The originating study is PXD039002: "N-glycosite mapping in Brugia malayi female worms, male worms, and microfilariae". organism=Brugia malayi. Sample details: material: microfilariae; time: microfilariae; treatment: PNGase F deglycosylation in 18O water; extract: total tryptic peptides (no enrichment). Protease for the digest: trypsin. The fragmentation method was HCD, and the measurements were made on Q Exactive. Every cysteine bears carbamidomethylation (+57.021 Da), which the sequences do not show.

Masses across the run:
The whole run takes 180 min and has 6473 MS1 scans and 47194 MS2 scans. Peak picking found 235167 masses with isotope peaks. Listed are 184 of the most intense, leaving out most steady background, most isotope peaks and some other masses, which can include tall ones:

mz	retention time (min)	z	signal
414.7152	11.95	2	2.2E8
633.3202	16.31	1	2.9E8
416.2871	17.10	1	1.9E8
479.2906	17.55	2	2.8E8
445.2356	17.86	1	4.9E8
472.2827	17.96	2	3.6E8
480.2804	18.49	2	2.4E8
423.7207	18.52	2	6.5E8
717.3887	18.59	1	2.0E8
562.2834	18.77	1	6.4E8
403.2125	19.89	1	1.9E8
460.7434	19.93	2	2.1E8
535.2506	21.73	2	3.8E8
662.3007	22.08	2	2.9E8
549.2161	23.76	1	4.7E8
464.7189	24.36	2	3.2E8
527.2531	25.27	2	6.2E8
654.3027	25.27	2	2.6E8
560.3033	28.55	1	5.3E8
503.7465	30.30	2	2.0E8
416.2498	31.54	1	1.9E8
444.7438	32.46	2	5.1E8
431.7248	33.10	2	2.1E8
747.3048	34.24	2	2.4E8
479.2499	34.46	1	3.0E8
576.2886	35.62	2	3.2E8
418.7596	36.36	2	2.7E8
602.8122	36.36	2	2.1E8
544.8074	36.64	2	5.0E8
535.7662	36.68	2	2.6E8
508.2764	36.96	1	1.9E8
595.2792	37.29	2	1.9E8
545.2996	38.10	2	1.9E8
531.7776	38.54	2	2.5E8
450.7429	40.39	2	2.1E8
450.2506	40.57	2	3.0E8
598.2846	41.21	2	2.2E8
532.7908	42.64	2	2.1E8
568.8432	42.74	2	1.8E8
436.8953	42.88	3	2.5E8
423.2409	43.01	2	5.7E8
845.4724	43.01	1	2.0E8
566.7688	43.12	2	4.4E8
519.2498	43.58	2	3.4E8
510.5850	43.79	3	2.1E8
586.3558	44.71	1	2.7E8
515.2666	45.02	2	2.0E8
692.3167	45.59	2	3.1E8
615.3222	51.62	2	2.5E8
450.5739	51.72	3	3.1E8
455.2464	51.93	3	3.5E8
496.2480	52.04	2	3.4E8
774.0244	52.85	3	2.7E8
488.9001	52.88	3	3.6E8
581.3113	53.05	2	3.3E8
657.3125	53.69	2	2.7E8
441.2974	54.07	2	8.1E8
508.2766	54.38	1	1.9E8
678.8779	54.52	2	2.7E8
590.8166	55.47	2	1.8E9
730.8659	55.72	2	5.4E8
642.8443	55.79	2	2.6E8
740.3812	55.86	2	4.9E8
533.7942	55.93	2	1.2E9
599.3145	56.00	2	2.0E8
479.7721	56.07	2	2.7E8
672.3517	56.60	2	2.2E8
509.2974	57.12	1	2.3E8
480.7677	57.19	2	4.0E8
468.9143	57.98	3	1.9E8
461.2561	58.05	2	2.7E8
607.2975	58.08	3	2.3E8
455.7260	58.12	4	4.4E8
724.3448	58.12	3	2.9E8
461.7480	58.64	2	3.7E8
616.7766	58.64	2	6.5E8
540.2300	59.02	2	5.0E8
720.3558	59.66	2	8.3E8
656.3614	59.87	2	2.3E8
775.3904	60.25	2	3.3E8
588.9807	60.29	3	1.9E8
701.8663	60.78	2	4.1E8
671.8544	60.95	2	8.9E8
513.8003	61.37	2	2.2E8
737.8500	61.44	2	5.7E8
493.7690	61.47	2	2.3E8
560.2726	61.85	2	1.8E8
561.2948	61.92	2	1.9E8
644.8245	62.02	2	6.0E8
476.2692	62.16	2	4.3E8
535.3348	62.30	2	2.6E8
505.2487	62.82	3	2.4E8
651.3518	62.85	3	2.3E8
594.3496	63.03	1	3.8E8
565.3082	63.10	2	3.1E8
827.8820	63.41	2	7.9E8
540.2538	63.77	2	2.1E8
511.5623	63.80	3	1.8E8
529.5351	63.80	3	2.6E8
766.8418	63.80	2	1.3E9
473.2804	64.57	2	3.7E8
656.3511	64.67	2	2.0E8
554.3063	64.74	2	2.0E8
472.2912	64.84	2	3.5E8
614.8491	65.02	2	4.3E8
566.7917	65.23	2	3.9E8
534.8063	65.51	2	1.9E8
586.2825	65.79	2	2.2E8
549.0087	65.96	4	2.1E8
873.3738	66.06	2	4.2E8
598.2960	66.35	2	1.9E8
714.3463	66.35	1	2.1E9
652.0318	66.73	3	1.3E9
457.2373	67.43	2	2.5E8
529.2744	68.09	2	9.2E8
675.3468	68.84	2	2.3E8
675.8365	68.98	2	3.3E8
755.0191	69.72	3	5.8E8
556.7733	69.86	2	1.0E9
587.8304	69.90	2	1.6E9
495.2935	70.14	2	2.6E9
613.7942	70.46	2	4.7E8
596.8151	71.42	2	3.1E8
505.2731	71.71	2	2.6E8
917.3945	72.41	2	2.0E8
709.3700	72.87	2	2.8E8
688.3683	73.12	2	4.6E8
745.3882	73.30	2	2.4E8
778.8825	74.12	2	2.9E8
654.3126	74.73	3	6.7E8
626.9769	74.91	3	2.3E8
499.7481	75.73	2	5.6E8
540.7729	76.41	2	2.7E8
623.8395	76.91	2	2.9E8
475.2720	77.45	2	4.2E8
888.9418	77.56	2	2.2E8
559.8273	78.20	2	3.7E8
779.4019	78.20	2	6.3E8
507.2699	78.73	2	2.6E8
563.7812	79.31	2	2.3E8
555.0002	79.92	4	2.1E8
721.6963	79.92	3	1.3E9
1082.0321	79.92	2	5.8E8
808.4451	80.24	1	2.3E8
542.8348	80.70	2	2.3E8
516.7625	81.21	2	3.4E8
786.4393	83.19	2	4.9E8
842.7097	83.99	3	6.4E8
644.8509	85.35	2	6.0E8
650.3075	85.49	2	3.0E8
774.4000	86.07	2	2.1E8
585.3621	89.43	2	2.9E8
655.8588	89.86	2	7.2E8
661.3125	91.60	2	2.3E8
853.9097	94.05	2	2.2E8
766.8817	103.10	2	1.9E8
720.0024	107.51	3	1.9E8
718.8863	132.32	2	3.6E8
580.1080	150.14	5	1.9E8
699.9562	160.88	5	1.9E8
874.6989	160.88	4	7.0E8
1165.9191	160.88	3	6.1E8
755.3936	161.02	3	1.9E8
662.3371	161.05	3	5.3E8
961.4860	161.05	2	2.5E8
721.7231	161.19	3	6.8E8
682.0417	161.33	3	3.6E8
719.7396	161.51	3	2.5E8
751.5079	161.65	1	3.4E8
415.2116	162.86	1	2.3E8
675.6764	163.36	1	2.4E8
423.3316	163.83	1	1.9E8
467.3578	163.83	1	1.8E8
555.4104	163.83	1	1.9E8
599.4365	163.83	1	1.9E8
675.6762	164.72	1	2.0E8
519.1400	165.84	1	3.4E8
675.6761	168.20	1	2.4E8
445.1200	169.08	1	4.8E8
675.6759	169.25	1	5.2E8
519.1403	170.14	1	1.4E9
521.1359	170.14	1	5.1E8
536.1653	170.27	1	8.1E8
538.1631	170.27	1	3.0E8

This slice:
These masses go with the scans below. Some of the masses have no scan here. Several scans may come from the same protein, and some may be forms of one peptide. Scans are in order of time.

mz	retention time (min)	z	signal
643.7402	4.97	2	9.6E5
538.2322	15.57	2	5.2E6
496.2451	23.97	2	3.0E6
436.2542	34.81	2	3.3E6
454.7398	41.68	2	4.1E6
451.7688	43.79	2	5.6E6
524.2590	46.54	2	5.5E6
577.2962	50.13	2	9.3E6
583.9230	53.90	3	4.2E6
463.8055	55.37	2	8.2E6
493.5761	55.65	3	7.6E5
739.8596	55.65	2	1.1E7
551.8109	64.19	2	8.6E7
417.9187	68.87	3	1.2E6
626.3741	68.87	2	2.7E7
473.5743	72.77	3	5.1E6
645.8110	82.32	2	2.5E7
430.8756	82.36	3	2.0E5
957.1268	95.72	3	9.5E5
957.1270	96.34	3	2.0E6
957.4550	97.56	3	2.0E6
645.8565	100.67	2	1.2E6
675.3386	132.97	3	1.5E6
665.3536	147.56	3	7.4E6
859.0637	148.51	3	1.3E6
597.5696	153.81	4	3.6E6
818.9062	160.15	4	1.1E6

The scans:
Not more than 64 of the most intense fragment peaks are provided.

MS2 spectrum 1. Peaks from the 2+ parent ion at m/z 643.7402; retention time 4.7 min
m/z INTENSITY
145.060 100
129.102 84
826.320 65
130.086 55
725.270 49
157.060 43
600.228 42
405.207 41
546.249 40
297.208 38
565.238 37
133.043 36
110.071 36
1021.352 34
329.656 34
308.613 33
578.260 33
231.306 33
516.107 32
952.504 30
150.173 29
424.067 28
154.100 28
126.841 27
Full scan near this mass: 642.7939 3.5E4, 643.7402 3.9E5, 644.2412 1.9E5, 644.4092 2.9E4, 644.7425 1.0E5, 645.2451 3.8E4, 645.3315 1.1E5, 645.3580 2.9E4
Top candidate: SGDSNTCCSGNK
Confidence: near certain, 99%
From: 1-Cys peroxiredoxin (Q9U5A0)
What each peak is:
y1-H2O+ 129.10
y1-NH3+ 130.09
C(cam) immonium 133.04
b2+ 145.06
y4+ 405.21
y5+ 565.24
y11++ 600.23
y6+ 725.27
y7+ 826.32

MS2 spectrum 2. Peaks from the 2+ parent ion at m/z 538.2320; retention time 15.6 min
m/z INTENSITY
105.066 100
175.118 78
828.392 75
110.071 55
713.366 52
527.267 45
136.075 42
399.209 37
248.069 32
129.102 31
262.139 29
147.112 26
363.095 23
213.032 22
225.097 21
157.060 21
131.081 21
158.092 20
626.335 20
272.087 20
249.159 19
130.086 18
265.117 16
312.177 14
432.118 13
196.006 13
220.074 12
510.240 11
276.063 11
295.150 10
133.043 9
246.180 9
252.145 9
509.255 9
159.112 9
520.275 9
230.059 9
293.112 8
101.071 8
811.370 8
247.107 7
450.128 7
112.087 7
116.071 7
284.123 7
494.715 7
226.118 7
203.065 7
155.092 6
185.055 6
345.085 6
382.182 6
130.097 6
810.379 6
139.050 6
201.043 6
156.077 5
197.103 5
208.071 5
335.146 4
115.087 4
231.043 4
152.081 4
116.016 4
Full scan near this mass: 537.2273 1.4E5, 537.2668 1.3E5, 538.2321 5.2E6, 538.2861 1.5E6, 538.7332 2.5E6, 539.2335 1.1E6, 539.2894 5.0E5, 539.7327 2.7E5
Top candidate: SCDSVQSHR
Confidence: near certain, 99%
From: 1-Cys peroxiredoxin (Q9U5A0)
What each peak is:
Q immonium 101.07
H immonium 110.07
R-NH3 immonium 112.09
C(cam) immonium 133.04
y1-NH3+ 158.09
y1+ 175.12
int. DS-H2O 185.06
int. SH-CO 197.10
int. DS 203.07
a2+ 220.07
int. SH 225.10
b2-H2O+ 230.06
b2+ 248.07
int. CD 276.06
y2-NH3+ 295.15
y2+ 312.18
b3-H2O+ 345.09
b3+ 363.10
y3-NH3+ 382.18
y3+ 399.21
b4-H2O+ 432.12
b4+ 450.13
y8++ 494.72
y4-H2O+ 509.26
y4-NH3+ 510.24
y4+ 527.27
y5+ 626.34
y6+ 713.37
y7-H2O+ 810.38
y7-NH3+ 811.37
y7+ 828.39

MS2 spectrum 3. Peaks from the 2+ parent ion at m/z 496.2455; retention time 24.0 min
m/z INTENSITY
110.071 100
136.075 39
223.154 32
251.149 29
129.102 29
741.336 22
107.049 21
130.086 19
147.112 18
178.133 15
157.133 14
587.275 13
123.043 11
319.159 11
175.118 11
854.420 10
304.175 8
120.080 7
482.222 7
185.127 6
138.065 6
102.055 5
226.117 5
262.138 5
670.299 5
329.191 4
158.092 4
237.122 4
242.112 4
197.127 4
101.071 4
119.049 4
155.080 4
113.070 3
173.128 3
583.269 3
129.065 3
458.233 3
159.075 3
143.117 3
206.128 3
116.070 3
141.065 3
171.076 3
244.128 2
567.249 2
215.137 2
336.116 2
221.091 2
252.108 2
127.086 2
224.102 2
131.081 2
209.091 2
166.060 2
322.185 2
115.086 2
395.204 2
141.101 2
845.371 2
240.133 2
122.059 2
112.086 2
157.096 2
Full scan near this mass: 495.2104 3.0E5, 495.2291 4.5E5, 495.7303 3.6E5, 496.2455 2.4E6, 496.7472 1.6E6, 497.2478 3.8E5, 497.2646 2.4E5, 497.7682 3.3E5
Top candidate: HLASTYGDK
Confidence: near certain, 99%
From: Glycerol-3-phosphate dehydrogenase (Bm6013, A0A4E9FJV0)
What each peak is:
H immonium 110.07
y1-H2O+ 129.10
y1-NH3+ 130.09
int. AS-CO 131.08
Y immonium 136.08
int. AS-H2O 141.07
y1+ 147.11
int. LA-CO 157.13
int. AS 159.08
int. LA 185.13
int. YG 221.09
a2+ 223.15
y2-H2O+ 244.13
b2+ 251.15
y2+ 262.14
b3-H2O+ 304.18
y3+ 319.16
b3+ 322.19
int. YGD 336.12
y4+ 482.22
y5+ 583.27
y6+ 670.30
y7+ 741.34
b8+ 845.37
y8+ 854.42

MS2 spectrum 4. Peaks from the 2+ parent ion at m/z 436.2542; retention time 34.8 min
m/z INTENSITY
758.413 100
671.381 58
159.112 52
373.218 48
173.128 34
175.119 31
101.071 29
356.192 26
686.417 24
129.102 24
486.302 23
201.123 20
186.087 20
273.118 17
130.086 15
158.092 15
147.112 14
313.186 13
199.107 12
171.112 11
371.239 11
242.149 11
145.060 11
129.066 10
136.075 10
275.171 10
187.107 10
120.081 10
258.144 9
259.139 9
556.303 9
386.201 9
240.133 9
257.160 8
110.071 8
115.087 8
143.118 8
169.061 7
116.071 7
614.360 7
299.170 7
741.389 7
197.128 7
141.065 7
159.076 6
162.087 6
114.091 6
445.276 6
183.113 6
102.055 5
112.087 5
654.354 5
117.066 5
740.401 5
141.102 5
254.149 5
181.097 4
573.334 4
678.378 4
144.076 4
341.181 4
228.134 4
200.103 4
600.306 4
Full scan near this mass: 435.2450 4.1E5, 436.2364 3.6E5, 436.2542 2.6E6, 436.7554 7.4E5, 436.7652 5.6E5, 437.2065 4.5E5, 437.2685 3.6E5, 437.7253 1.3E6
Top candidate: ISGQLPTR
Confidence: near certain, 99%
From: Glycerol-3-phosphate dehydrogenase (Bm6013, A0A4E9FJV0)
What each peak is:
Q immonium 101.07
R-NH3 immonium 112.09
int. SG-CO 117.07
int. SG 145.06
y1-NH3+ 158.09
int. PT-CO 171.11
a2+ 173.13
y1+ 175.12
int. PT-H2O 181.10
b2-H2O+ 183.11
int. GQ 186.09
int. PT 199.11
b2+ 201.12
b3-H2O+ 240.13
int. QL 242.15
b3+ 258.14
y2-NH3+ 259.14
int. SGQ 273.12
y5-NH3++ 299.17
y3-NH3+ 356.19
y3+ 373.22
b4+ 386.20
y4+ 486.30
y5+ 614.36
y6-NH3+ 654.35
y6+ 671.38
y7-H2O+ 740.40
y7-NH3+ 741.39
y7+ 758.41

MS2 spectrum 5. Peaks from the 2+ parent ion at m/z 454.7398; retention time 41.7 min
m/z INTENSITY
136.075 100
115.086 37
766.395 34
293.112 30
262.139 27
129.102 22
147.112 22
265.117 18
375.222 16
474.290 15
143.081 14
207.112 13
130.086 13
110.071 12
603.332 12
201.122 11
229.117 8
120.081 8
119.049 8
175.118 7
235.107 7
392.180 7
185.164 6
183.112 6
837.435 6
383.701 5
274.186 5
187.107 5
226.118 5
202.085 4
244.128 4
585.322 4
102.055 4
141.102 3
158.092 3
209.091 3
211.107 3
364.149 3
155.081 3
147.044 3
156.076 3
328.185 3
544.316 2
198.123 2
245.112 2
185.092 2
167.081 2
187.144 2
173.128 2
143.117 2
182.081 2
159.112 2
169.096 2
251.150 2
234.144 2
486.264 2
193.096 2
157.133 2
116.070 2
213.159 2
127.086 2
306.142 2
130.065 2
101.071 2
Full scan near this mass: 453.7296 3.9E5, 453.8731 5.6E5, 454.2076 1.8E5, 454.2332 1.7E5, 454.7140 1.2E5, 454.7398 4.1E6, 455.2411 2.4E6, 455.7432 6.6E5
Top candidate: AAYEVLDK
Confidence: near certain, 99%
From: Glycerol-3-phosphate dehydrogenase (Bm6013, A0A4E9FJV0)
What each peak is:
E immonium 102.06
a2+ 115.09
y1-H2O+ 129.10
y1-NH3+ 130.09
Y immonium 136.08
b2+ 143.08
y1+ 147.11
int. VL-CO 185.16
int. EV-CO 201.12
int. AY-CO 207.11
int. EV-H2O 211.11
int. VL 213.16
int. EV 229.12
int. AY 235.11
y2-H2O+ 244.13
y2-NH3+ 245.11
y2+ 262.14
int. YE-CO 265.12
int. YE 293.11
b3+ 306.14
int. VLD 328.19
int. AYE 364.15
y3+ 375.22
y6++ 383.70
int. YEV 392.18
y4+ 474.29
y5-H2O+ 585.32
y5+ 603.33
y6+ 766.40
y7+ 837.44

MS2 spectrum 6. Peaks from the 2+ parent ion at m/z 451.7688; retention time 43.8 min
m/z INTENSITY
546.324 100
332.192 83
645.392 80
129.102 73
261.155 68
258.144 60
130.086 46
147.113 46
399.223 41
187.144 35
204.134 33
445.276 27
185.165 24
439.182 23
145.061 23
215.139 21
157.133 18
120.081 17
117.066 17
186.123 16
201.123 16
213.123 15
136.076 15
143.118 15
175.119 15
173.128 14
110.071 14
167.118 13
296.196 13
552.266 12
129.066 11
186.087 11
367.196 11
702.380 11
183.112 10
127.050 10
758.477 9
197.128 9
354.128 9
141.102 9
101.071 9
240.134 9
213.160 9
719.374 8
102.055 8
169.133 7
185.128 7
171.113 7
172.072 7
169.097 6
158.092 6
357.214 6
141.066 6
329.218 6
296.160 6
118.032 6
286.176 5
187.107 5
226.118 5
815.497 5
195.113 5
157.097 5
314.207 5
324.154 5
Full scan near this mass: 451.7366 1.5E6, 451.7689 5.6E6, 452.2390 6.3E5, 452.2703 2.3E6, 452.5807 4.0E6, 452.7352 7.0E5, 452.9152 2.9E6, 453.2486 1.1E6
Top candidate: SGLVTIAGGK
Confidence: near certain, 99%
From: Glycerol-3-phosphate dehydrogenase (Bm6013, A0A4E9FJV0)
What each peak is:
int. AG-CO 101.07
a2+ 117.07
b2-H2O+ 127.05
int. AG 129.07
y1-H2O+ 129.10
y1-NH3+ 130.09
int. GL-CO 143.12
b2+ 145.06
y1+ 147.11
int. IA-CO 157.13
int. GL 171.11
int. VT-CO 173.13
int. VT-H2O 183.11
int. IA 185.13
int. LV-CO 185.17
int. AGG 186.09
y2-H2O+ 186.12
y2-NH3+ 187.11
int. TI-CO 187.14
int. TI-H2O 197.13
int. VT 201.12
y2+ 204.13
int. LV 213.16
int. TI 215.14
b3-H2O+ 240.13
b3+ 258.14
y3+ 261.16
int. TIA 286.18
int. LVT-H2O 296.20
int. LVT 314.21
a4+ 329.22
y4+ 332.19
b4+ 357.21
y5+ 445.28
y6+ 546.32
y7+ 645.39
y8+ 758.48
y9+ 815.50

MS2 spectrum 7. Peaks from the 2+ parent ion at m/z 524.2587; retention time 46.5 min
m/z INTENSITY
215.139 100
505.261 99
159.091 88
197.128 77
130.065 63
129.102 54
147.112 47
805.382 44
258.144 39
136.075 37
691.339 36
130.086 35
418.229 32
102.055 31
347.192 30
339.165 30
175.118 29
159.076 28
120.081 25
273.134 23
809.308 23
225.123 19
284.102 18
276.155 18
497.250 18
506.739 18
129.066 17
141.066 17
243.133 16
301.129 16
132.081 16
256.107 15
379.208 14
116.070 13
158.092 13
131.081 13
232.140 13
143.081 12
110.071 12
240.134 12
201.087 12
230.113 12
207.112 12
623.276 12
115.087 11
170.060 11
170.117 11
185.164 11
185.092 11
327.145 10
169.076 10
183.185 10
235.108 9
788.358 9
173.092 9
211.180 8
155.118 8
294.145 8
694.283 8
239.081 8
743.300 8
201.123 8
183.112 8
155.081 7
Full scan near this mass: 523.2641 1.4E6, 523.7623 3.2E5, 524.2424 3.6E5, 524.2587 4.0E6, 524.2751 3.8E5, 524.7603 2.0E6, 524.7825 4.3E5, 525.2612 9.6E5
Top candidate: ELNWSAAEK
Confidence: near certain, 99%
From: Glycerol-3-phosphate dehydrogenase (Bm6013, A0A4E9FJV0)
What each peak is:
a1+ 102.06
int. AA-CO 115.09
y1-H2O+ 129.10
y1-NH3+ 130.09
int. SA-CO 131.08
int. SA-H2O 141.07
int. AA 143.08
y1+ 147.11
int. SA 159.08
W immonium 159.09
int. AE-CO 173.09
int. AE 201.09
a2+ 215.14
b2-H2O+ 225.12
int. SAA 230.11
b2+ 243.13
y2-H2O+ 258.14
int. NW-CO 273.13
y2+ 276.16
int. NW 301.13
b3-H2O+ 339.17
y3+ 347.19
y4+ 418.23
y5+ 505.26
y6+ 691.34
y7-NH3+ 788.36
y7+ 805.38

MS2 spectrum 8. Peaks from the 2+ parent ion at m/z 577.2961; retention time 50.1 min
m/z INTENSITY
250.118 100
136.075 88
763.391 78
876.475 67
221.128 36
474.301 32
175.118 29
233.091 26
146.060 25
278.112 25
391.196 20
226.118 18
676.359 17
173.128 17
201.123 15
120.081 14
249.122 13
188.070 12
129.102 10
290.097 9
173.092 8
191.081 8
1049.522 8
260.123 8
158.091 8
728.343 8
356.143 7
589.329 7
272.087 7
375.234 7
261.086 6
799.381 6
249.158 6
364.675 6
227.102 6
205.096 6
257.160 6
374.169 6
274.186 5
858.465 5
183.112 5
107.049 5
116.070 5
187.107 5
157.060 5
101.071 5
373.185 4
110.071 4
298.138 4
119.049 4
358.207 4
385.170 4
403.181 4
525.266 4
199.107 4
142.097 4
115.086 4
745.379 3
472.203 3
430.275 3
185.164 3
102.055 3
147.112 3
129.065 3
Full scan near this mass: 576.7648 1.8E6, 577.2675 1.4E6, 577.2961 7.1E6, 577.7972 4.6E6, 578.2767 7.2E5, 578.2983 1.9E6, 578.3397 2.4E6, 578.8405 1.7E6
Top candidate: NYLSSDVTVR
Confidence: near certain, 99%
From: Glycerol-3-phosphate dehydrogenase (Bm6013, A0A4E9FJV0)
What each peak is:
Y immonium 136.08
y1-NH3+ 158.09
int. LS-CO 173.13
y1+ 175.12
int. LS-H2O 183.11
int. LS 201.12
a2+ 250.12
y2-NH3+ 257.16
b2-NH3+ 261.09
int. SSD-H2O 272.09
y2+ 274.19
b2+ 278.11
int. SSD 290.10
y3-NH3+ 358.21
b3-H2O+ 373.19
b3-NH3+ 374.17
y3+ 375.23
b3+ 391.20
int. LSSD 403.18
y4+ 474.30
y5+ 589.33
y6+ 676.36
y7-H2O+ 745.38
y7+ 763.39
y8-H2O+ 858.47
y8+ 876.48

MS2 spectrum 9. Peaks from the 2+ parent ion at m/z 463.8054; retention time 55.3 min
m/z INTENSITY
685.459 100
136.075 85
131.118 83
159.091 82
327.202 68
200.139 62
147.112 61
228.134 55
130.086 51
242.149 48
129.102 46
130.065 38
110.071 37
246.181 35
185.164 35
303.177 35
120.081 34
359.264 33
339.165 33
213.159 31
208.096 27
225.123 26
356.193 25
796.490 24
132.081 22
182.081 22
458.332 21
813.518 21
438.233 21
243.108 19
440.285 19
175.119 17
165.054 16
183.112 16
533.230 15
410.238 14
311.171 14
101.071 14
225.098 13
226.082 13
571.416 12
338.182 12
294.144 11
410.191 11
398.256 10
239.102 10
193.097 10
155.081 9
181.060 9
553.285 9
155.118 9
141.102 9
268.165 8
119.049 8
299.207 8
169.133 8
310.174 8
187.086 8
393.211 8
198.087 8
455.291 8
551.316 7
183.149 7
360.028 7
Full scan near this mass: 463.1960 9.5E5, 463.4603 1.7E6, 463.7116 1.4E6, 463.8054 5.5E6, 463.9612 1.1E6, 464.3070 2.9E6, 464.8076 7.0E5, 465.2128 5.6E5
Top candidate: LQNLVLVK
Confidence: near certain, 99%
From: Palmitoyl-protein thioesterase 1 (bma-ppt-1, A0A0K0J1N7)
What each peak is:
Q immonium 101.07
y1-H2O+ 129.10
y1-NH3+ 130.09
y1+ 147.11
b2-NH3+ 225.12
b2+ 242.15
y2+ 246.18
int. NLV 327.20
b3-H2O+ 338.18
b3-NH3+ 339.17
b3+ 356.19
y3+ 359.26
int. NLVL 440.29
p-NH3++ 455.29
y4+ 458.33
b5-NH3+ 551.32
y5+ 571.42
y6+ 685.46
y7-NH3+ 796.49
y7+ 813.52

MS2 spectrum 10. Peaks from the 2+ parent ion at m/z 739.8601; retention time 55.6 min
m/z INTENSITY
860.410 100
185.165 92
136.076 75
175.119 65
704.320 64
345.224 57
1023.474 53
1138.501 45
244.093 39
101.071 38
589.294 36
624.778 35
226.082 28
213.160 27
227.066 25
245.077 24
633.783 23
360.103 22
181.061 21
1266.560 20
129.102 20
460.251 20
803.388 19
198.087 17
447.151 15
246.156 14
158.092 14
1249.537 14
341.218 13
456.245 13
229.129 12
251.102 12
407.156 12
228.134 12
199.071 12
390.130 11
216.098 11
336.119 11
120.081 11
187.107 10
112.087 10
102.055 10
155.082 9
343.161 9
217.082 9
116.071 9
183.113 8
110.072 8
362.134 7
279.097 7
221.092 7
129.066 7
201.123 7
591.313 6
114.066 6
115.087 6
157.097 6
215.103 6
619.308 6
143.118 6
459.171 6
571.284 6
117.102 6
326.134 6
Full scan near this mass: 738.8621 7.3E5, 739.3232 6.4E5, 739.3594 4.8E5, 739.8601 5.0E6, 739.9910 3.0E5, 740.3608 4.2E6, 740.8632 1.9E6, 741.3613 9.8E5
Top candidate: LVQDYGVDEDVAR
Confidence: near certain, 99%
From: Glycerol-3-phosphate dehydrogenase (Bm6013, A0A4E9FJV0)
What each peak is:
Q immonium 101.07
E immonium 102.06
R-NH3 immonium 112.09
int. GV-CO 129.10
Y immonium 136.08
int. GV 157.10
y1-NH3+ 158.09
y1+ 175.12
a2+ 185.17
int. VD-CO 187.11
b2+ 213.16
int. VD 215.10
int. QD-CO 216.10
int. DE-CO 217.08
int. YG 221.09
int. DE-H2O 227.07
int. VQ 228.13
y2-NH3+ 229.13
int. QD 244.09
int. DE 245.08
y2+ 246.16
int. DY-CO 251.10
int. DY 279.10
int. DYG 336.12
b3+ 341.22
int. VQD 343.16
y3+ 345.22
int. DED 360.10
int. QDY 407.16
b4+ 456.25
int. VDED 459.17
y4+ 460.25
y5-H2O+ 571.28
y5+ 589.29
a5+ 591.31
b5+ 619.31
y11-H2O++ 624.78
y11++ 633.78
y6+ 704.32
y7+ 803.39
y8+ 860.41
y9+ 1023.47
y10+ 1138.50
y11-NH3+ 1249.54
y11+ 1266.56

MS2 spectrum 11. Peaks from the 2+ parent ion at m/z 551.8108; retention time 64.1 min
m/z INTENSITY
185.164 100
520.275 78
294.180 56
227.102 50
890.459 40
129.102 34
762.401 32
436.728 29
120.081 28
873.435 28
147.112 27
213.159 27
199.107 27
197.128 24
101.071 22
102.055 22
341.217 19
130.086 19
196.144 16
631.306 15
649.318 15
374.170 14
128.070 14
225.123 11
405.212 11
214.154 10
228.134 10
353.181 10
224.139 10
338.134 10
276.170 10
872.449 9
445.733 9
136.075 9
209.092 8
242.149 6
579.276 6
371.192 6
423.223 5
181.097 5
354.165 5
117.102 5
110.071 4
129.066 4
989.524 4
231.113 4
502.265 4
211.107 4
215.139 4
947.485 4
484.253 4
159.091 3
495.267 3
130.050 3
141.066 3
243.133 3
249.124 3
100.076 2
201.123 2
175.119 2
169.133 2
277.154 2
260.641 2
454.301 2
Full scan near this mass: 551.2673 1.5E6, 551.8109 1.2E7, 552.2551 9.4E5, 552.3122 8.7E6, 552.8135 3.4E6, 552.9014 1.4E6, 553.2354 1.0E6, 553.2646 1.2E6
Top candidate: LVQLEPEFK
Confidence: near certain, 99%
From: 1-Cys peroxiredoxin (Q9U5A0)
What each peak is:
Q immonium 101.07
E immonium 102.06
F immonium 120.08
y1-H2O+ 129.10
y1-NH3+ 130.09
y1+ 147.11
a2+ 185.16
int. EP-CO 199.11
int. EP-H2O 209.09
b2+ 213.16
int. QL-CO 214.15
int. LE-CO 215.14
int. LE-H2O 225.12
int. EP 227.10
int. VQ 228.13
int. QL 242.15
int. LE 243.13
y4++ 260.64
y2-H2O+ 276.17
y2-NH3+ 277.15
y2+ 294.18
b3+ 341.22
int. QLE-H2O 353.18
int. QLE 371.19
int. PEF 374.17
y3-H2O+ 405.21
y3+ 423.22
y7-H2O++ 436.73
y7++ 445.73
b4+ 454.30
y8++ 495.27
y4-H2O+ 502.27
y4+ 520.28
y5-H2O+ 631.31
y5+ 649.32
y6+ 762.40
y7-H2O+ 872.45
y7-NH3+ 873.44
y7+ 890.46
y8+ 989.52

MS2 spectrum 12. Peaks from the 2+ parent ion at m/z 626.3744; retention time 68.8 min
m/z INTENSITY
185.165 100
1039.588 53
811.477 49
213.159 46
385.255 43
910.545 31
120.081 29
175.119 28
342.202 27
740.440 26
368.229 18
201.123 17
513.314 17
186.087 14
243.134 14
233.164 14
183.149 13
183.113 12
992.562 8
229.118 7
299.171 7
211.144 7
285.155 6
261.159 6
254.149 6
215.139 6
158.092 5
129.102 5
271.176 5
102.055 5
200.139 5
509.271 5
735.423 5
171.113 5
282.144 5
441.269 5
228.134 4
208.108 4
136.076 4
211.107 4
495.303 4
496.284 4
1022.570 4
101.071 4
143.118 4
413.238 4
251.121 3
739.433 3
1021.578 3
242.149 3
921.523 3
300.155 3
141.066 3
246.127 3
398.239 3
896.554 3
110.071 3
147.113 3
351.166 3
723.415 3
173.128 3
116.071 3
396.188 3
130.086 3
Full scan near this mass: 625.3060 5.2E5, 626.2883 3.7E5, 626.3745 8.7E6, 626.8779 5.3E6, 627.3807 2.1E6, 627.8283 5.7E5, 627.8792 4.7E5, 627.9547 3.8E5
Top candidate: VIEVANLQPIR
Confidence: near certain, 99%
From: Glycerol-3-phosphate dehydrogenase (Bm6013, A0A4E9FJV0)
What each peak is:
Q immonium 101.07
E immonium 102.06
int. VA-CO 143.12
y1-NH3+ 158.09
int. VA 171.11
y1+ 175.12
int. PI-CO 183.15
a2+ 185.17
int. AN 186.09
int. NL-CO 200.14
int. EV-CO 201.12
int. EV-H2O 211.11
int. PI 211.14
b2+ 213.16
int. IE-CO 215.14
int. NL 228.13
int. EV 229.12
int. LQ 242.15
int. IE 243.13
y2-NH3+ 271.18
int. EVA-H2O 282.14
int. VAN 285.16
int. ANL 299.17
int. EVA 300.16
b3+ 342.20
y3-NH3+ 368.23
y3+ 385.26
int. VANL 398.24
int. IEVA 413.24
b4+ 441.27
y4-H2O+ 495.30
y4-NH3+ 496.28
y4+ 513.31
y6-NH3+ 723.42
b7+ 739.43
y6+ 740.44
y7+ 811.48
y8+ 910.55
y9-H2O+ 1021.58
y9-NH3+ 1022.57
y9+ 1039.59

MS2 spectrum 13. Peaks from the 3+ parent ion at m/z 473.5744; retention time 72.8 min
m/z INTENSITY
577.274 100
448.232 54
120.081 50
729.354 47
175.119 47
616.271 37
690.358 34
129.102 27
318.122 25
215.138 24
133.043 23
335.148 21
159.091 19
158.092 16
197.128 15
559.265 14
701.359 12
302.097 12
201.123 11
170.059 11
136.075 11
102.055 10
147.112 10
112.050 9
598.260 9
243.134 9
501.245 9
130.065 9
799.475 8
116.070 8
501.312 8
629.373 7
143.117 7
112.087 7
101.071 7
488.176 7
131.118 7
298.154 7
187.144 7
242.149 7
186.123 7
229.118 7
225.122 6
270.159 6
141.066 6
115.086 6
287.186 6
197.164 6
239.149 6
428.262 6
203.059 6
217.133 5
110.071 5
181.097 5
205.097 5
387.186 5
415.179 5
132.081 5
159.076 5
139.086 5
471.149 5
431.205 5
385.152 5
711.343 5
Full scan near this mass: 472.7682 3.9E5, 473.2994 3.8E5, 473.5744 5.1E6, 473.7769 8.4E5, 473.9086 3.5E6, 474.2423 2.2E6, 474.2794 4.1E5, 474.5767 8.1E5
Top candidate: KWADDIIELCR
Confidence: near certain, 99%
From: 1-Cys peroxiredoxin (Q9U5A0)
What each peak is:
E immonium 102.06
R-NH3 immonium 112.09
C(cam) immonium 133.04
b2++ 158.09
W immonium 159.09
y1+ 175.12
int. DI-CO 201.12
int. IE-CO 215.14
int. IE-H2O 225.12
int. DI 229.12
int. IE 243.13
a2+ 287.19
b2-NH3+ 298.15
int. ADD 302.10
y2-NH3+ 318.12
y2+ 335.15
int. ADDI 415.18
y3-NH3+ 431.21
y3+ 448.23
int. WADD 488.18
b4+ 501.25
y4-H2O+ 559.27
y4+ 577.27
b5-H2O+ 598.26
b5+ 616.27
y5+ 690.36
a6+ 701.36
b6-H2O+ 711.34
b6+ 729.35

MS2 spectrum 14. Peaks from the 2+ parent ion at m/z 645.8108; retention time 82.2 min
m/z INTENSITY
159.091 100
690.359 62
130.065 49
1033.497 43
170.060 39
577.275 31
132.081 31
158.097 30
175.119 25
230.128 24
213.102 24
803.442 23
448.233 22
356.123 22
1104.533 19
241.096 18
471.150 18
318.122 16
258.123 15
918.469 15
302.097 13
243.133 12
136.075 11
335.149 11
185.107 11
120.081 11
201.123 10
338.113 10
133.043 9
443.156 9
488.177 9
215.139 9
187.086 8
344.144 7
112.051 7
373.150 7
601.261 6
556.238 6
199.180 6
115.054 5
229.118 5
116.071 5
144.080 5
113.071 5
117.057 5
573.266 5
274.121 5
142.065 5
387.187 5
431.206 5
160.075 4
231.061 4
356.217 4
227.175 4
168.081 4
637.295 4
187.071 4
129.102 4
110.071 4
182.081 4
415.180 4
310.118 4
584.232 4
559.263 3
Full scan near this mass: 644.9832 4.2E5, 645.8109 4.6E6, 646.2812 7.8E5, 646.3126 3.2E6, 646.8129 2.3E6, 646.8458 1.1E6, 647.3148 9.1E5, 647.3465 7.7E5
Compared with scan 13, the neutral mass is about 128.09 Da lighter. Shared peaks include that scan's y1+, y2+, y3+, y4+ and y5+. Moved by the same mass: scan 13's b4+ to 373.15 (b3+ here), b5+ to 488.18 (b4+ here), b6+ to 601.26 (b5+ here).
Top candidate: WADDIIELCR
Confidence: near certain, 99%
From: 1-Cys peroxiredoxin (Q9U5A0)
What each peak is:
C(cam) immonium 133.04
W immonium 159.09
y1+ 175.12
int. AD 187.07
int. II-CO 199.18
int. DI-CO 201.12
int. IE-CO 215.14
int. II 227.18
int. DI 229.12
a2+ 230.13
int. DD 231.06
int. IE 243.13
b2+ 258.12
int. LC 274.12
int. ADD 302.10
y2-NH3+ 318.12
y2+ 335.15
int. DDI 344.14
int. IIE 356.22
b3+ 373.15
int. ADDI 415.18
y3-NH3+ 431.21
y3+ 448.23
b4+ 488.18
y4-H2O+ 559.26
a5+ 573.27
y4+ 577.28
b5+ 601.26
p-NH3++ 637.30
y5+ 690.36
y6+ 803.44
y7+ 918.47
y8+ 1033.50
y9+ 1104.53

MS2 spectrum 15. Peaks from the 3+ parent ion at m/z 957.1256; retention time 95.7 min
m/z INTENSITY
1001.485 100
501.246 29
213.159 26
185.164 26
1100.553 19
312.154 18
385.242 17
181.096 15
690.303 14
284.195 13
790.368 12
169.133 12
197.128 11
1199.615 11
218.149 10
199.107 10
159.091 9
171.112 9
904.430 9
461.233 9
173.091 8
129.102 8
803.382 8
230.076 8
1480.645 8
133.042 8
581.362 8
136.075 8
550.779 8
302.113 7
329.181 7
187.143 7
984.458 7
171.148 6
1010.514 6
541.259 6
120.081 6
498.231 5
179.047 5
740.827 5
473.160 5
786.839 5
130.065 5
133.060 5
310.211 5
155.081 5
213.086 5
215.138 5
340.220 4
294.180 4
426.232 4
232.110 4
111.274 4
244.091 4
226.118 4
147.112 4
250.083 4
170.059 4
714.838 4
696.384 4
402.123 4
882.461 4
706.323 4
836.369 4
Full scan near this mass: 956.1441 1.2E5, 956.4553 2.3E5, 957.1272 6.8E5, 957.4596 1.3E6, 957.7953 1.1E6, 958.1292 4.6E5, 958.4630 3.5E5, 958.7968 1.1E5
Top candidate: LVATPVDWQNGDDCVVVPTINDNEAK
Confidence: near certain, 99%
From: 1-Cys peroxiredoxin (Q9U5A0)
What each peak is:
y1-H2O+ 129.10
C(cam) immonium 133.04
y1+ 147.11
int. AT-H2O 155.08
W immonium 159.09
int. PV-CO 169.13
int. VA 171.11
int. AT 173.09
int. TP-H2O 181.10
a2+ 185.16
int. TI-CO 187.14
int. PV 197.13
int. TP 199.11
b2+ 213.16
int. TI 215.14
y2+ 218.15
int. ND 230.08
int. NE 244.09
b3+ 284.20
int. DW 302.11
int. PVD 312.15
y3-H2O+ 329.18
b4+ 385.24
int. NGDD 402.12
int. PTIN 426.23
y4+ 461.23
int. NDNE 473.16
int. PVDW 498.23
y9++ 501.25
int. PTIND 541.26
y10++ 550.78
b6+ 581.36
y6+ 690.30
b7+ 696.38
y7+ 803.38
y15-NH3++ 836.37
b8+ 882.46
y8+ 904.43
y9-NH3+ 984.46
y9+ 1001.49
b9+ 1010.51
y10+ 1100.55
y11+ 1199.62

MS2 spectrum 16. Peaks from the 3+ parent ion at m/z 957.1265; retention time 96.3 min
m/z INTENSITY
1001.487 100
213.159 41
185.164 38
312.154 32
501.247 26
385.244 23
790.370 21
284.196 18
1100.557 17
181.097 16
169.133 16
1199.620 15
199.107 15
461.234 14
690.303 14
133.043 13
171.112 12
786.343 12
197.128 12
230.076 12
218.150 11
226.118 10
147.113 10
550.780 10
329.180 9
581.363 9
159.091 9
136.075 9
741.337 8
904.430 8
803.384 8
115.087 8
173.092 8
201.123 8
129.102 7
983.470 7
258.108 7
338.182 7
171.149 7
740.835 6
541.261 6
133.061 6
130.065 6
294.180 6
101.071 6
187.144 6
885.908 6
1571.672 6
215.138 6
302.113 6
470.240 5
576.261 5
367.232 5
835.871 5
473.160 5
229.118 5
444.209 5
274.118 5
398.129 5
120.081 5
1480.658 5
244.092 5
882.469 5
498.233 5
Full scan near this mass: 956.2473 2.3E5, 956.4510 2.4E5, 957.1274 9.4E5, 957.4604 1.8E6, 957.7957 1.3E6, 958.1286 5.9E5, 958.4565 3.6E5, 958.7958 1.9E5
Same precursor as scan 15. Recurring here: scan 15's y6+, y7+, y8+, y9+, y9++, y10+, y10++ and y11+.
Top candidate: LVATPVDWQNGDDCVVVPTINDNEAK
Confidence: near certain, 99%
From: 1-Cys peroxiredoxin (Q9U5A0)
What each peak is:
Q immonium 101.07
y1-H2O+ 129.10
C(cam) immonium 133.04
y1+ 147.11
W immonium 159.09
int. PV-CO 169.13
int. VA 171.11
int. AT 173.09
int. TP-H2O 181.10
a2+ 185.16
int. TI-CO 187.14
int. PV 197.13
int. TP 199.11
y2-NH3+ 201.12
b2+ 213.16
int. TI 215.14
y2+ 218.15
int. ND 230.08
int. NE 244.09
int. DW-CO 274.12
b3+ 284.20
int. DW 302.11
int. PVD 312.15
y3-H2O+ 329.18
b4-H2O+ 367.23
b4+ 385.24
y4-NH3+ 444.21
y4+ 461.23
int. NDNE 473.16
int. PVDW 498.23
y9++ 501.25
int. PTIND 541.26
y10++ 550.78
y5+ 576.26
b6+ 581.36
y6+ 690.30
y7+ 803.38
b8+ 882.47
y8+ 904.43
y9-H2O+ 983.47
y9+ 1001.49
y10+ 1100.56
y11+ 1199.62
b14+ 1571.67

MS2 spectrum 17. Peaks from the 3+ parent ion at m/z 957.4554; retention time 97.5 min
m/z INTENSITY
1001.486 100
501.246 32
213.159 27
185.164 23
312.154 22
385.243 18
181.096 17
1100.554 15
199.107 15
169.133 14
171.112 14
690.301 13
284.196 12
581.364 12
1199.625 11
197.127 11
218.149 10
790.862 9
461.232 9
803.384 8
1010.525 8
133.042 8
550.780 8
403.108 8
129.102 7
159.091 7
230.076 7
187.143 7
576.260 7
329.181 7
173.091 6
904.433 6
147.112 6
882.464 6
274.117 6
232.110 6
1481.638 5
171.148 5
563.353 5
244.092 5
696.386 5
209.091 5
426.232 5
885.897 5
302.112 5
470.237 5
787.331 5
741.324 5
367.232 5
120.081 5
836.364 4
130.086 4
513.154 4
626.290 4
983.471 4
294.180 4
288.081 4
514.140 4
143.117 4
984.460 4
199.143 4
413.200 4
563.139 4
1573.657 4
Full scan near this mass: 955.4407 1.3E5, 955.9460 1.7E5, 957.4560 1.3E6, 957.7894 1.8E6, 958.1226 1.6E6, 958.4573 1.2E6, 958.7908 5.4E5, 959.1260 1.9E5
Compared with scan 16, the neutral mass is about 0.99 Da heavier. The peaks in common include scan 16's y6+, y7+, y8+, y9+, y9++, y10+, y10++ and y11+.
Top candidate: LVATPVDWQN(deam)GDDCVVVPTINDNEAK
Confidence: very likely, 90%
From: 1-Cys peroxiredoxin (Q9U5A0)
What each peak is:
y1-H2O+ 129.10
y1-NH3+ 130.09
C(cam) immonium 133.04
int. VA-CO 143.12
y1+ 147.11
W immonium 159.09
int. PV-CO 169.13
int. VA 171.11
int. VV-CO 171.15
int. AT 173.09
int. TP-H2O 181.10
a2+ 185.16
int. PV 197.13
int. TP 199.11
int. VV 199.14
b2+ 213.16
y2+ 218.15
int. ND 230.08
int. QN(deam) 244.09
int. DW-CO 274.12
b3+ 284.20
int. N(deam)GD 288.08
int. DW 302.11
int. PVD 312.15
y3-H2O+ 329.18
b4-H2O+ 367.23
b4+ 385.24
int. N(deam)GDD 403.11
int. TPVD 413.20
int. PTIN 426.23
y4+ 461.23
y9++ 501.25
y10++ 550.78
b6-H2O+ 563.35
y5+ 576.26
b6+ 581.36
int. PVDWQ 626.29
y6+ 690.30
b7+ 696.39
y7+ 803.38
b8+ 882.46
y8+ 904.43
y9-H2O+ 983.47
y9-NH3+ 984.46
y9+ 1001.49
b9+ 1010.53
y10+ 1100.55
y11+ 1199.63

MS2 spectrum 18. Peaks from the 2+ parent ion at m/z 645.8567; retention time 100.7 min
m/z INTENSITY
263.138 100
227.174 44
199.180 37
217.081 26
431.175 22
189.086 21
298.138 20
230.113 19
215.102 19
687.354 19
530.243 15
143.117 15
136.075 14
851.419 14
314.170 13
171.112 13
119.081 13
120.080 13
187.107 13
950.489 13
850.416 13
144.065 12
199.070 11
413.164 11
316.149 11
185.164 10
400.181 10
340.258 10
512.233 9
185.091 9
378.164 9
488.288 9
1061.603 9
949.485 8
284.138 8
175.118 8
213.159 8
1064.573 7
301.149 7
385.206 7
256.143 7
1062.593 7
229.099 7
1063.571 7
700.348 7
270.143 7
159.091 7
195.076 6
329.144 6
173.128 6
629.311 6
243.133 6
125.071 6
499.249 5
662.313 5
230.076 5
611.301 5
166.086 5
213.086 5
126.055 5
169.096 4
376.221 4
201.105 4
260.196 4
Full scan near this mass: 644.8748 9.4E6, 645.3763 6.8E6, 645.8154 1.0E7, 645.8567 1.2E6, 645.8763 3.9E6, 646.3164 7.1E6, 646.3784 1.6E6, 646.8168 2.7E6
Top candidate: TQALELFPMLK
Confidence: very likely, 90%
From: Glycerol-3-phosphate dehydrogenase (Bm6013, A0A4E9FJV0)
What each peak is:
F immonium 120.08
b2-NH3+ 213.09
b2+ 230.11
y2+ 260.20
b3+ 301.15
y4+ 488.29
y9+ 1061.60
Probably mixed in: LLIVYPWTQR [z=2] - y1+ 175.12, b2+ 227.17, b3+ 340.26, y5+ 687.35, y6+ 850.42, y7+ 949.49

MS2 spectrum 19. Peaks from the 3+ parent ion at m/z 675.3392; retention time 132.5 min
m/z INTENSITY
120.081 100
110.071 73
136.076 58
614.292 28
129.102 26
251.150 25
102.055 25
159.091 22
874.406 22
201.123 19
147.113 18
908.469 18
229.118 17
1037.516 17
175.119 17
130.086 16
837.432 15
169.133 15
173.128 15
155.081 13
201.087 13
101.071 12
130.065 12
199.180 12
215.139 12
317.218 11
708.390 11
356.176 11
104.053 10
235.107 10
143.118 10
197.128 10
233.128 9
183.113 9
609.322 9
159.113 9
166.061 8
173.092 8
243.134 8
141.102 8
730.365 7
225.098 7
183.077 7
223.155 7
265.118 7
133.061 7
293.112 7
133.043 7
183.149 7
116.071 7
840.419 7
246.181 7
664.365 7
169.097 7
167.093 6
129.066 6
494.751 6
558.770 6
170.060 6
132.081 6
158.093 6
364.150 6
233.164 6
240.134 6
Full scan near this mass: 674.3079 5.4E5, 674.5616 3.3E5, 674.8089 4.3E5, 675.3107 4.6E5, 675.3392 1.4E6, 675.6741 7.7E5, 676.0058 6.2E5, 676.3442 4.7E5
Top candidate: LHSEFPYIEAEVEYAVK
Confidence: near certain, 99%
From: Glycerol-3-phosphate dehydrogenase (Bm6013, A0A4E9FJV0)
What each peak is:
E immonium 102.06
H immonium 110.07
F immonium 120.08
y1-H2O+ 129.10
y1-NH3+ 130.09
Y immonium 136.08
y1+ 147.11
y3++ 159.11
int. EA-CO 173.09
int. EA-H2O 183.08
int. EA 201.09
int. EV-CO 201.12
int. IE-CO 215.14
a2+ 223.16
int. HS 225.10
int. EV 229.12
int. YA 235.11
int. IE 243.13
y2+ 246.18
b2+ 251.15
int. EY-CO 265.12
int. EY 293.11
y3+ 317.22
b6++ 356.18
int. SEF 364.15
b9++ 558.77
y5+ 609.32
b5+ 614.29
y6+ 708.39
y7+ 837.43
b7+ 874.41
y8+ 908.47
y9+ 1037.52

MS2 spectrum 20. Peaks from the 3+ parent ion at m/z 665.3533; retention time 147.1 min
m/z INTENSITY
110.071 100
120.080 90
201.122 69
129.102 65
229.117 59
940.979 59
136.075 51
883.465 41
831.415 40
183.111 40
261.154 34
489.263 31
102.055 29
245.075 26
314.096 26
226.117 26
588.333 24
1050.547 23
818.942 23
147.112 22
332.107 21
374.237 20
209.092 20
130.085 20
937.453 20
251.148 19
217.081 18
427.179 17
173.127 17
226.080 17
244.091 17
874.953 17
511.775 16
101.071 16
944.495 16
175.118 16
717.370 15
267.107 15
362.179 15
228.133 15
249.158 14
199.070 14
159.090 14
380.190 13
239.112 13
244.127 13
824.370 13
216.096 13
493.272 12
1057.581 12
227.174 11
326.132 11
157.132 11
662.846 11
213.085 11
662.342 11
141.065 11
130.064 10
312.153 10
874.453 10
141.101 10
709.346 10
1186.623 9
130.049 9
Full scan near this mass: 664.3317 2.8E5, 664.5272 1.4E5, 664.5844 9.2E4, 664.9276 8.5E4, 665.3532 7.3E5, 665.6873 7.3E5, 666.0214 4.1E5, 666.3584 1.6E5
Top candidate: IDESLLHELLNEVDLNK
Confidence: near certain, 99%
From: Glycerol-3-phosphate dehydrogenase (Bm6013, A0A4E9FJV0)
What each peak is:
E immonium 102.06
H immonium 110.07
y1-H2O+ 129.10
y1-NH3+ 130.09
y1+ 147.11
int. ES-H2O 199.07
a2+ 201.12
int. NE-CO 216.10
int. ES 217.08
int. NE-H2O 226.08
int. LL 227.17
int. LN 228.13
b2+ 229.12
int. HE-CO 239.11
int. NE 244.09
y2-NH3+ 244.13
int. DE 245.08
int. LH 251.15
y2+ 261.15
int. HE 267.11
int. DES-H2O 314.10
int. DES 332.11
int. LHE-H2O 362.18
y3+ 374.24
int. LHE 380.19
b4-H2O+ 427.18
y4+ 489.26
int. LLHE 493.27
y5+ 588.33
y11++ 662.34
y11++ iso1 662.85
y6+ 717.37
y14++ 818.94
y7+ 831.42
y15-H2O++ 874.45
y15-NH3++ 874.95
y15++ 883.47
b8+ 937.45
y16++ 940.98
y8+ 944.50
b9+ 1050.55
y9+ 1057.58
y10+ 1186.62

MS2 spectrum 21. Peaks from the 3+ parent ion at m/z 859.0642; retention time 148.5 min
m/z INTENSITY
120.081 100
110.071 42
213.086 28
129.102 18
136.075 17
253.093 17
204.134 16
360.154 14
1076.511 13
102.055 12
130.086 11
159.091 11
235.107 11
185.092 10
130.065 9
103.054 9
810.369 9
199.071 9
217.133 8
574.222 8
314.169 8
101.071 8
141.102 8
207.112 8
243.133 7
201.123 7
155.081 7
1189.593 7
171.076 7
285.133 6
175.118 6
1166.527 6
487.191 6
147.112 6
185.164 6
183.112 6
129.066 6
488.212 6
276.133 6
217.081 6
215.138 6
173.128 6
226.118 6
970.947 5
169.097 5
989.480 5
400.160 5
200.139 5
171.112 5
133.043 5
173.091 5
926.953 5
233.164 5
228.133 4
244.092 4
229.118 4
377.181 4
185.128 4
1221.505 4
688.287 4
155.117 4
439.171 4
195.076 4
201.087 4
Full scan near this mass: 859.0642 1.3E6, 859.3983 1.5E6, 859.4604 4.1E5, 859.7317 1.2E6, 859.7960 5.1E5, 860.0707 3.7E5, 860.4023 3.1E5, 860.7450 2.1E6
Top candidate: FPDFQAETSESFISSFHDWIGK
Confidence: very likely, 90%
From: 1-Cys peroxiredoxin (Q9U5A0)
What each peak is:
Q immonium 101.07
E immonium 102.06
H immonium 110.07
F immonium 120.08
y1-H2O+ 129.10
y1-NH3+ 130.09
y1+ 147.11
W immonium 159.09
y2+ 204.13
a2+ 217.13
b3+ 360.15
int. FHD 400.16
int. HDW 439.17
int. SFHD 487.19
int. PDFQ 488.21
int. PDFQAE 688.29
y17++ 970.95
y8+ 989.48
y9+ 1076.51
y10+ 1189.59
b11-H2O+ 1221.51

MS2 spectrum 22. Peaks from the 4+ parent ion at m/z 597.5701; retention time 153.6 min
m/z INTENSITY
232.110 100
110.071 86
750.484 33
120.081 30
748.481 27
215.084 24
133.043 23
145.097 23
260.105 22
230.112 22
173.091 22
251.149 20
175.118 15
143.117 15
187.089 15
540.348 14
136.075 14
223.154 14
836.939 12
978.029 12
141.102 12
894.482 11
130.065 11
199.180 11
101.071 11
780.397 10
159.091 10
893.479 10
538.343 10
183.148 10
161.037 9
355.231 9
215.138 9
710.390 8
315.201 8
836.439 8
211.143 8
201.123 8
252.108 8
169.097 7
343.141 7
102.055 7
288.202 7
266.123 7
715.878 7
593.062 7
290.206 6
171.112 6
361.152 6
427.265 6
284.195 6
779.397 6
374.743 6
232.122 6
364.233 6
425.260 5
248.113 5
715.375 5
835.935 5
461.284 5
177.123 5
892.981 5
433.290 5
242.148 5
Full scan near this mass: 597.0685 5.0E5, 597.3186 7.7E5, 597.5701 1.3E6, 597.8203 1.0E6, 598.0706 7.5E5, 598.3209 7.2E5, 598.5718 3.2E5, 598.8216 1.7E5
Top candidate: CVTAGLLLEGAHNWDPLLHIR as its M+2 isotope
Confidence: very likely, 90%
From: Glycerol-3-phosphate dehydrogenase (Bm6013, A0A4E9FJV0)
What each peak is:
E immonium 102.06
H immonium 110.07
a1+ 133.04
W immonium 159.09
y1+ 175.12
int. TAG 230.11
a2+ 232.11
int. AGL 242.15
b2+ 260.11
int. GAH 266.12
int. GLL 284.20
y2+ 288.20
b3-H2O+ 343.14
int. AGLL 355.23
b3+ 361.15
int. LLH 364.23
y6++ 374.74
y3+ 425.26
int. PLLH 461.28
y4+ 538.34
b7+ 715.38
y6+ 748.48
y13++ 779.40
y14++ 835.94
y14++ iso1 836.44
y14++ iso2 836.94

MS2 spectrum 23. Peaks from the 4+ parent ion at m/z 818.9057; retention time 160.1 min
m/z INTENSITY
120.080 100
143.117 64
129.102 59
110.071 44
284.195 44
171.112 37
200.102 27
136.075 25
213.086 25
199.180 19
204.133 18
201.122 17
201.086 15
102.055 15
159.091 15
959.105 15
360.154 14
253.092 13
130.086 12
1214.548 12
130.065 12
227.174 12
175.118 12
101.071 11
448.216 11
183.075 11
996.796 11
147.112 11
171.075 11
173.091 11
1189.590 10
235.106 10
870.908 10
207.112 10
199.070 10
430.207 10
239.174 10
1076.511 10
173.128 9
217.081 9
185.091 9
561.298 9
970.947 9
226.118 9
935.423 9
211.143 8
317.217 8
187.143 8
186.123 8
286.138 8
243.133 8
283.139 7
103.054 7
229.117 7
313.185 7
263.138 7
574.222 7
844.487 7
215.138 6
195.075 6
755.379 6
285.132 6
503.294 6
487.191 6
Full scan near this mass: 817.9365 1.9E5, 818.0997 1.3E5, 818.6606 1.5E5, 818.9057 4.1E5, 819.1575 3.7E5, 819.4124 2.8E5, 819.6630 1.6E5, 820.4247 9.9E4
Top candidate: GILLGDKFPDFQAETSESFISSFHDWIGK as its M+1 isotope
Confidence: near certain, 99%
From: 1-Cys peroxiredoxin (Q9U5A0)
What each peak is:
Q immonium 101.07
E immonium 102.06
H immonium 110.07
F immonium 120.08
y1-H2O+ 129.10
y1-NH3+ 130.09
a2+ 143.12
y1+ 147.11
W immonium 159.09
b2+ 171.11
int. AE-CO 173.09
int. IS-CO 173.13
int. AE-H2O 183.08
int. PD-CO 185.09
y2-H2O+ 186.12
int. SE-H2O 199.07
int. IL-CO 199.18
int. QA 200.10
int. AE 201.09
int. IS 201.12
y2+ 204.13
int. SF-CO 207.11
int. PD 213.09
int. SE 217.08
int. IL 227.17
int. SF 235.11
int. HD 253.09
b3+ 284.20
int. FH 285.13
int. LGD 286.14
y3+ 317.22
int. FPD 360.15
int. GDKF 448.22
int. SFHD 487.19
y4+ 503.29
y6+ 755.38
b8+ 844.49
y15++ 870.91
y16++ 935.42
y25+++ 959.11
y17++ 970.95
y26+++ 996.80
y9+ 1076.51
y10+ 1189.59
y21++ 1214.55

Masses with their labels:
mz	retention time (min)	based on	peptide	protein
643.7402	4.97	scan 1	SGDSNTCCSGNK	1-Cys peroxiredoxin (Q9U5A0)
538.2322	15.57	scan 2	SCDSVQSHR	1-Cys peroxiredoxin (Q9U5A0)
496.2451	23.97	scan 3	HLASTYGDK	Glycerol-3-phosphate dehydrogenase (A0A4E9FJV0)
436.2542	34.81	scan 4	ISGQLPTR	Glycerol-3-phosphate dehydrogenase (A0A4E9FJV0)
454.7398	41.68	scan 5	AAYEVLDK	Glycerol-3-phosphate dehydrogenase (A0A4E9FJV0)
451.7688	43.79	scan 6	SGLVTIAGGK	Glycerol-3-phosphate dehydrogenase (A0A4E9FJV0)
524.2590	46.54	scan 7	ELNWSAAEK	Glycerol-3-phosphate dehydrogenase (A0A4E9FJV0)
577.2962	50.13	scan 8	NYLSSDVTVR	Glycerol-3-phosphate dehydrogenase (A0A4E9FJV0)
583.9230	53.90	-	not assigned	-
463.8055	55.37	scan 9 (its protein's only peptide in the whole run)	LQNLVLVK	bma-ppt-1 (rests on one peptide)
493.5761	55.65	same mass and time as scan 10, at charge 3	LVQDYGVDEDVAR	Glycerol-3-phosphate dehydrogenase (A0A4E9FJV0)
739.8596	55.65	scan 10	LVQDYGVDEDVAR	Glycerol-3-phosphate dehydrogenase (A0A4E9FJV0)
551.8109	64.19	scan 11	LVQLEPEFK	1-Cys peroxiredoxin (Q9U5A0)
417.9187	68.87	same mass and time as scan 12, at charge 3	VIEVANLQPIR	Glycerol-3-phosphate dehydrogenase (A0A4E9FJV0)
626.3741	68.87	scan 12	VIEVANLQPIR	Glycerol-3-phosphate dehydrogenase (A0A4E9FJV0)
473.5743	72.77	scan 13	KWADDIIELCR	1-Cys peroxiredoxin (Q9U5A0)
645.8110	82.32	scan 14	WADDIIELCR	1-Cys peroxiredoxin (Q9U5A0)
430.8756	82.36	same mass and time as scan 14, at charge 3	WADDIIELCR	1-Cys peroxiredoxin (Q9U5A0)
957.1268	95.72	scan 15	LVATPVDWQNGDDCVVVPTINDNEAK	1-Cys peroxiredoxin (Q9U5A0)
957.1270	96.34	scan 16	LVATPVDWQNGDDCVVVPTINDNEAK	1-Cys peroxiredoxin (Q9U5A0)
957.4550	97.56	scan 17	LVATPVDWQN(deam)GDDCVVVPTINDNEAK	1-Cys peroxiredoxin (Q9U5A0)
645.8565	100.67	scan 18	TQALELFPMLK	Glycerol-3-phosphate dehydrogenase (A0A4E9FJV0)
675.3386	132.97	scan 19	LHSEFPYIEAEVEYAVK	Glycerol-3-phosphate dehydrogenase (A0A4E9FJV0)
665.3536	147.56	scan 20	IDESLLHELLNEVDLNK	Glycerol-3-phosphate dehydrogenase (A0A4E9FJV0)
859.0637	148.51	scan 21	FPDFQAETSESFISSFHDWIGK	1-Cys peroxiredoxin (Q9U5A0)
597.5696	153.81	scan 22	CVTAGLLLEGAHNWDPLLHIR as its M+2 isotope	Glycerol-3-phosphate dehydrogenase (A0A4E9FJV0)
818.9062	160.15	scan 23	GILLGDKFPDFQAETSESFISSFHDWIGK as its M+1 isotope	1-Cys peroxiredoxin (Q9U5A0)

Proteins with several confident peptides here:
- Scans 1, 2, 11, 13, 14, 15, 16, 17, 21 and 23: 8 peptides of 1-Cys peroxiredoxin (Q9U5A0). These scans cover residues 4-32, 56-64, 74-93, 96-107 and 184-209 of its 235 residues.
- Scans 3, 4, 5, 6, 7, 8, 10, 12, 18, 19, 20 and 22: 12 peptides of Glycerol-3-phosphate dehydrogenase (Bm6013, A0A4E9FJV0). These scans cover residues 62-69, 209-219, 387-396, 433-442, 457-467, 469-511, 533-549, 572-579, 587-595 and 665-681 of its 728 residues.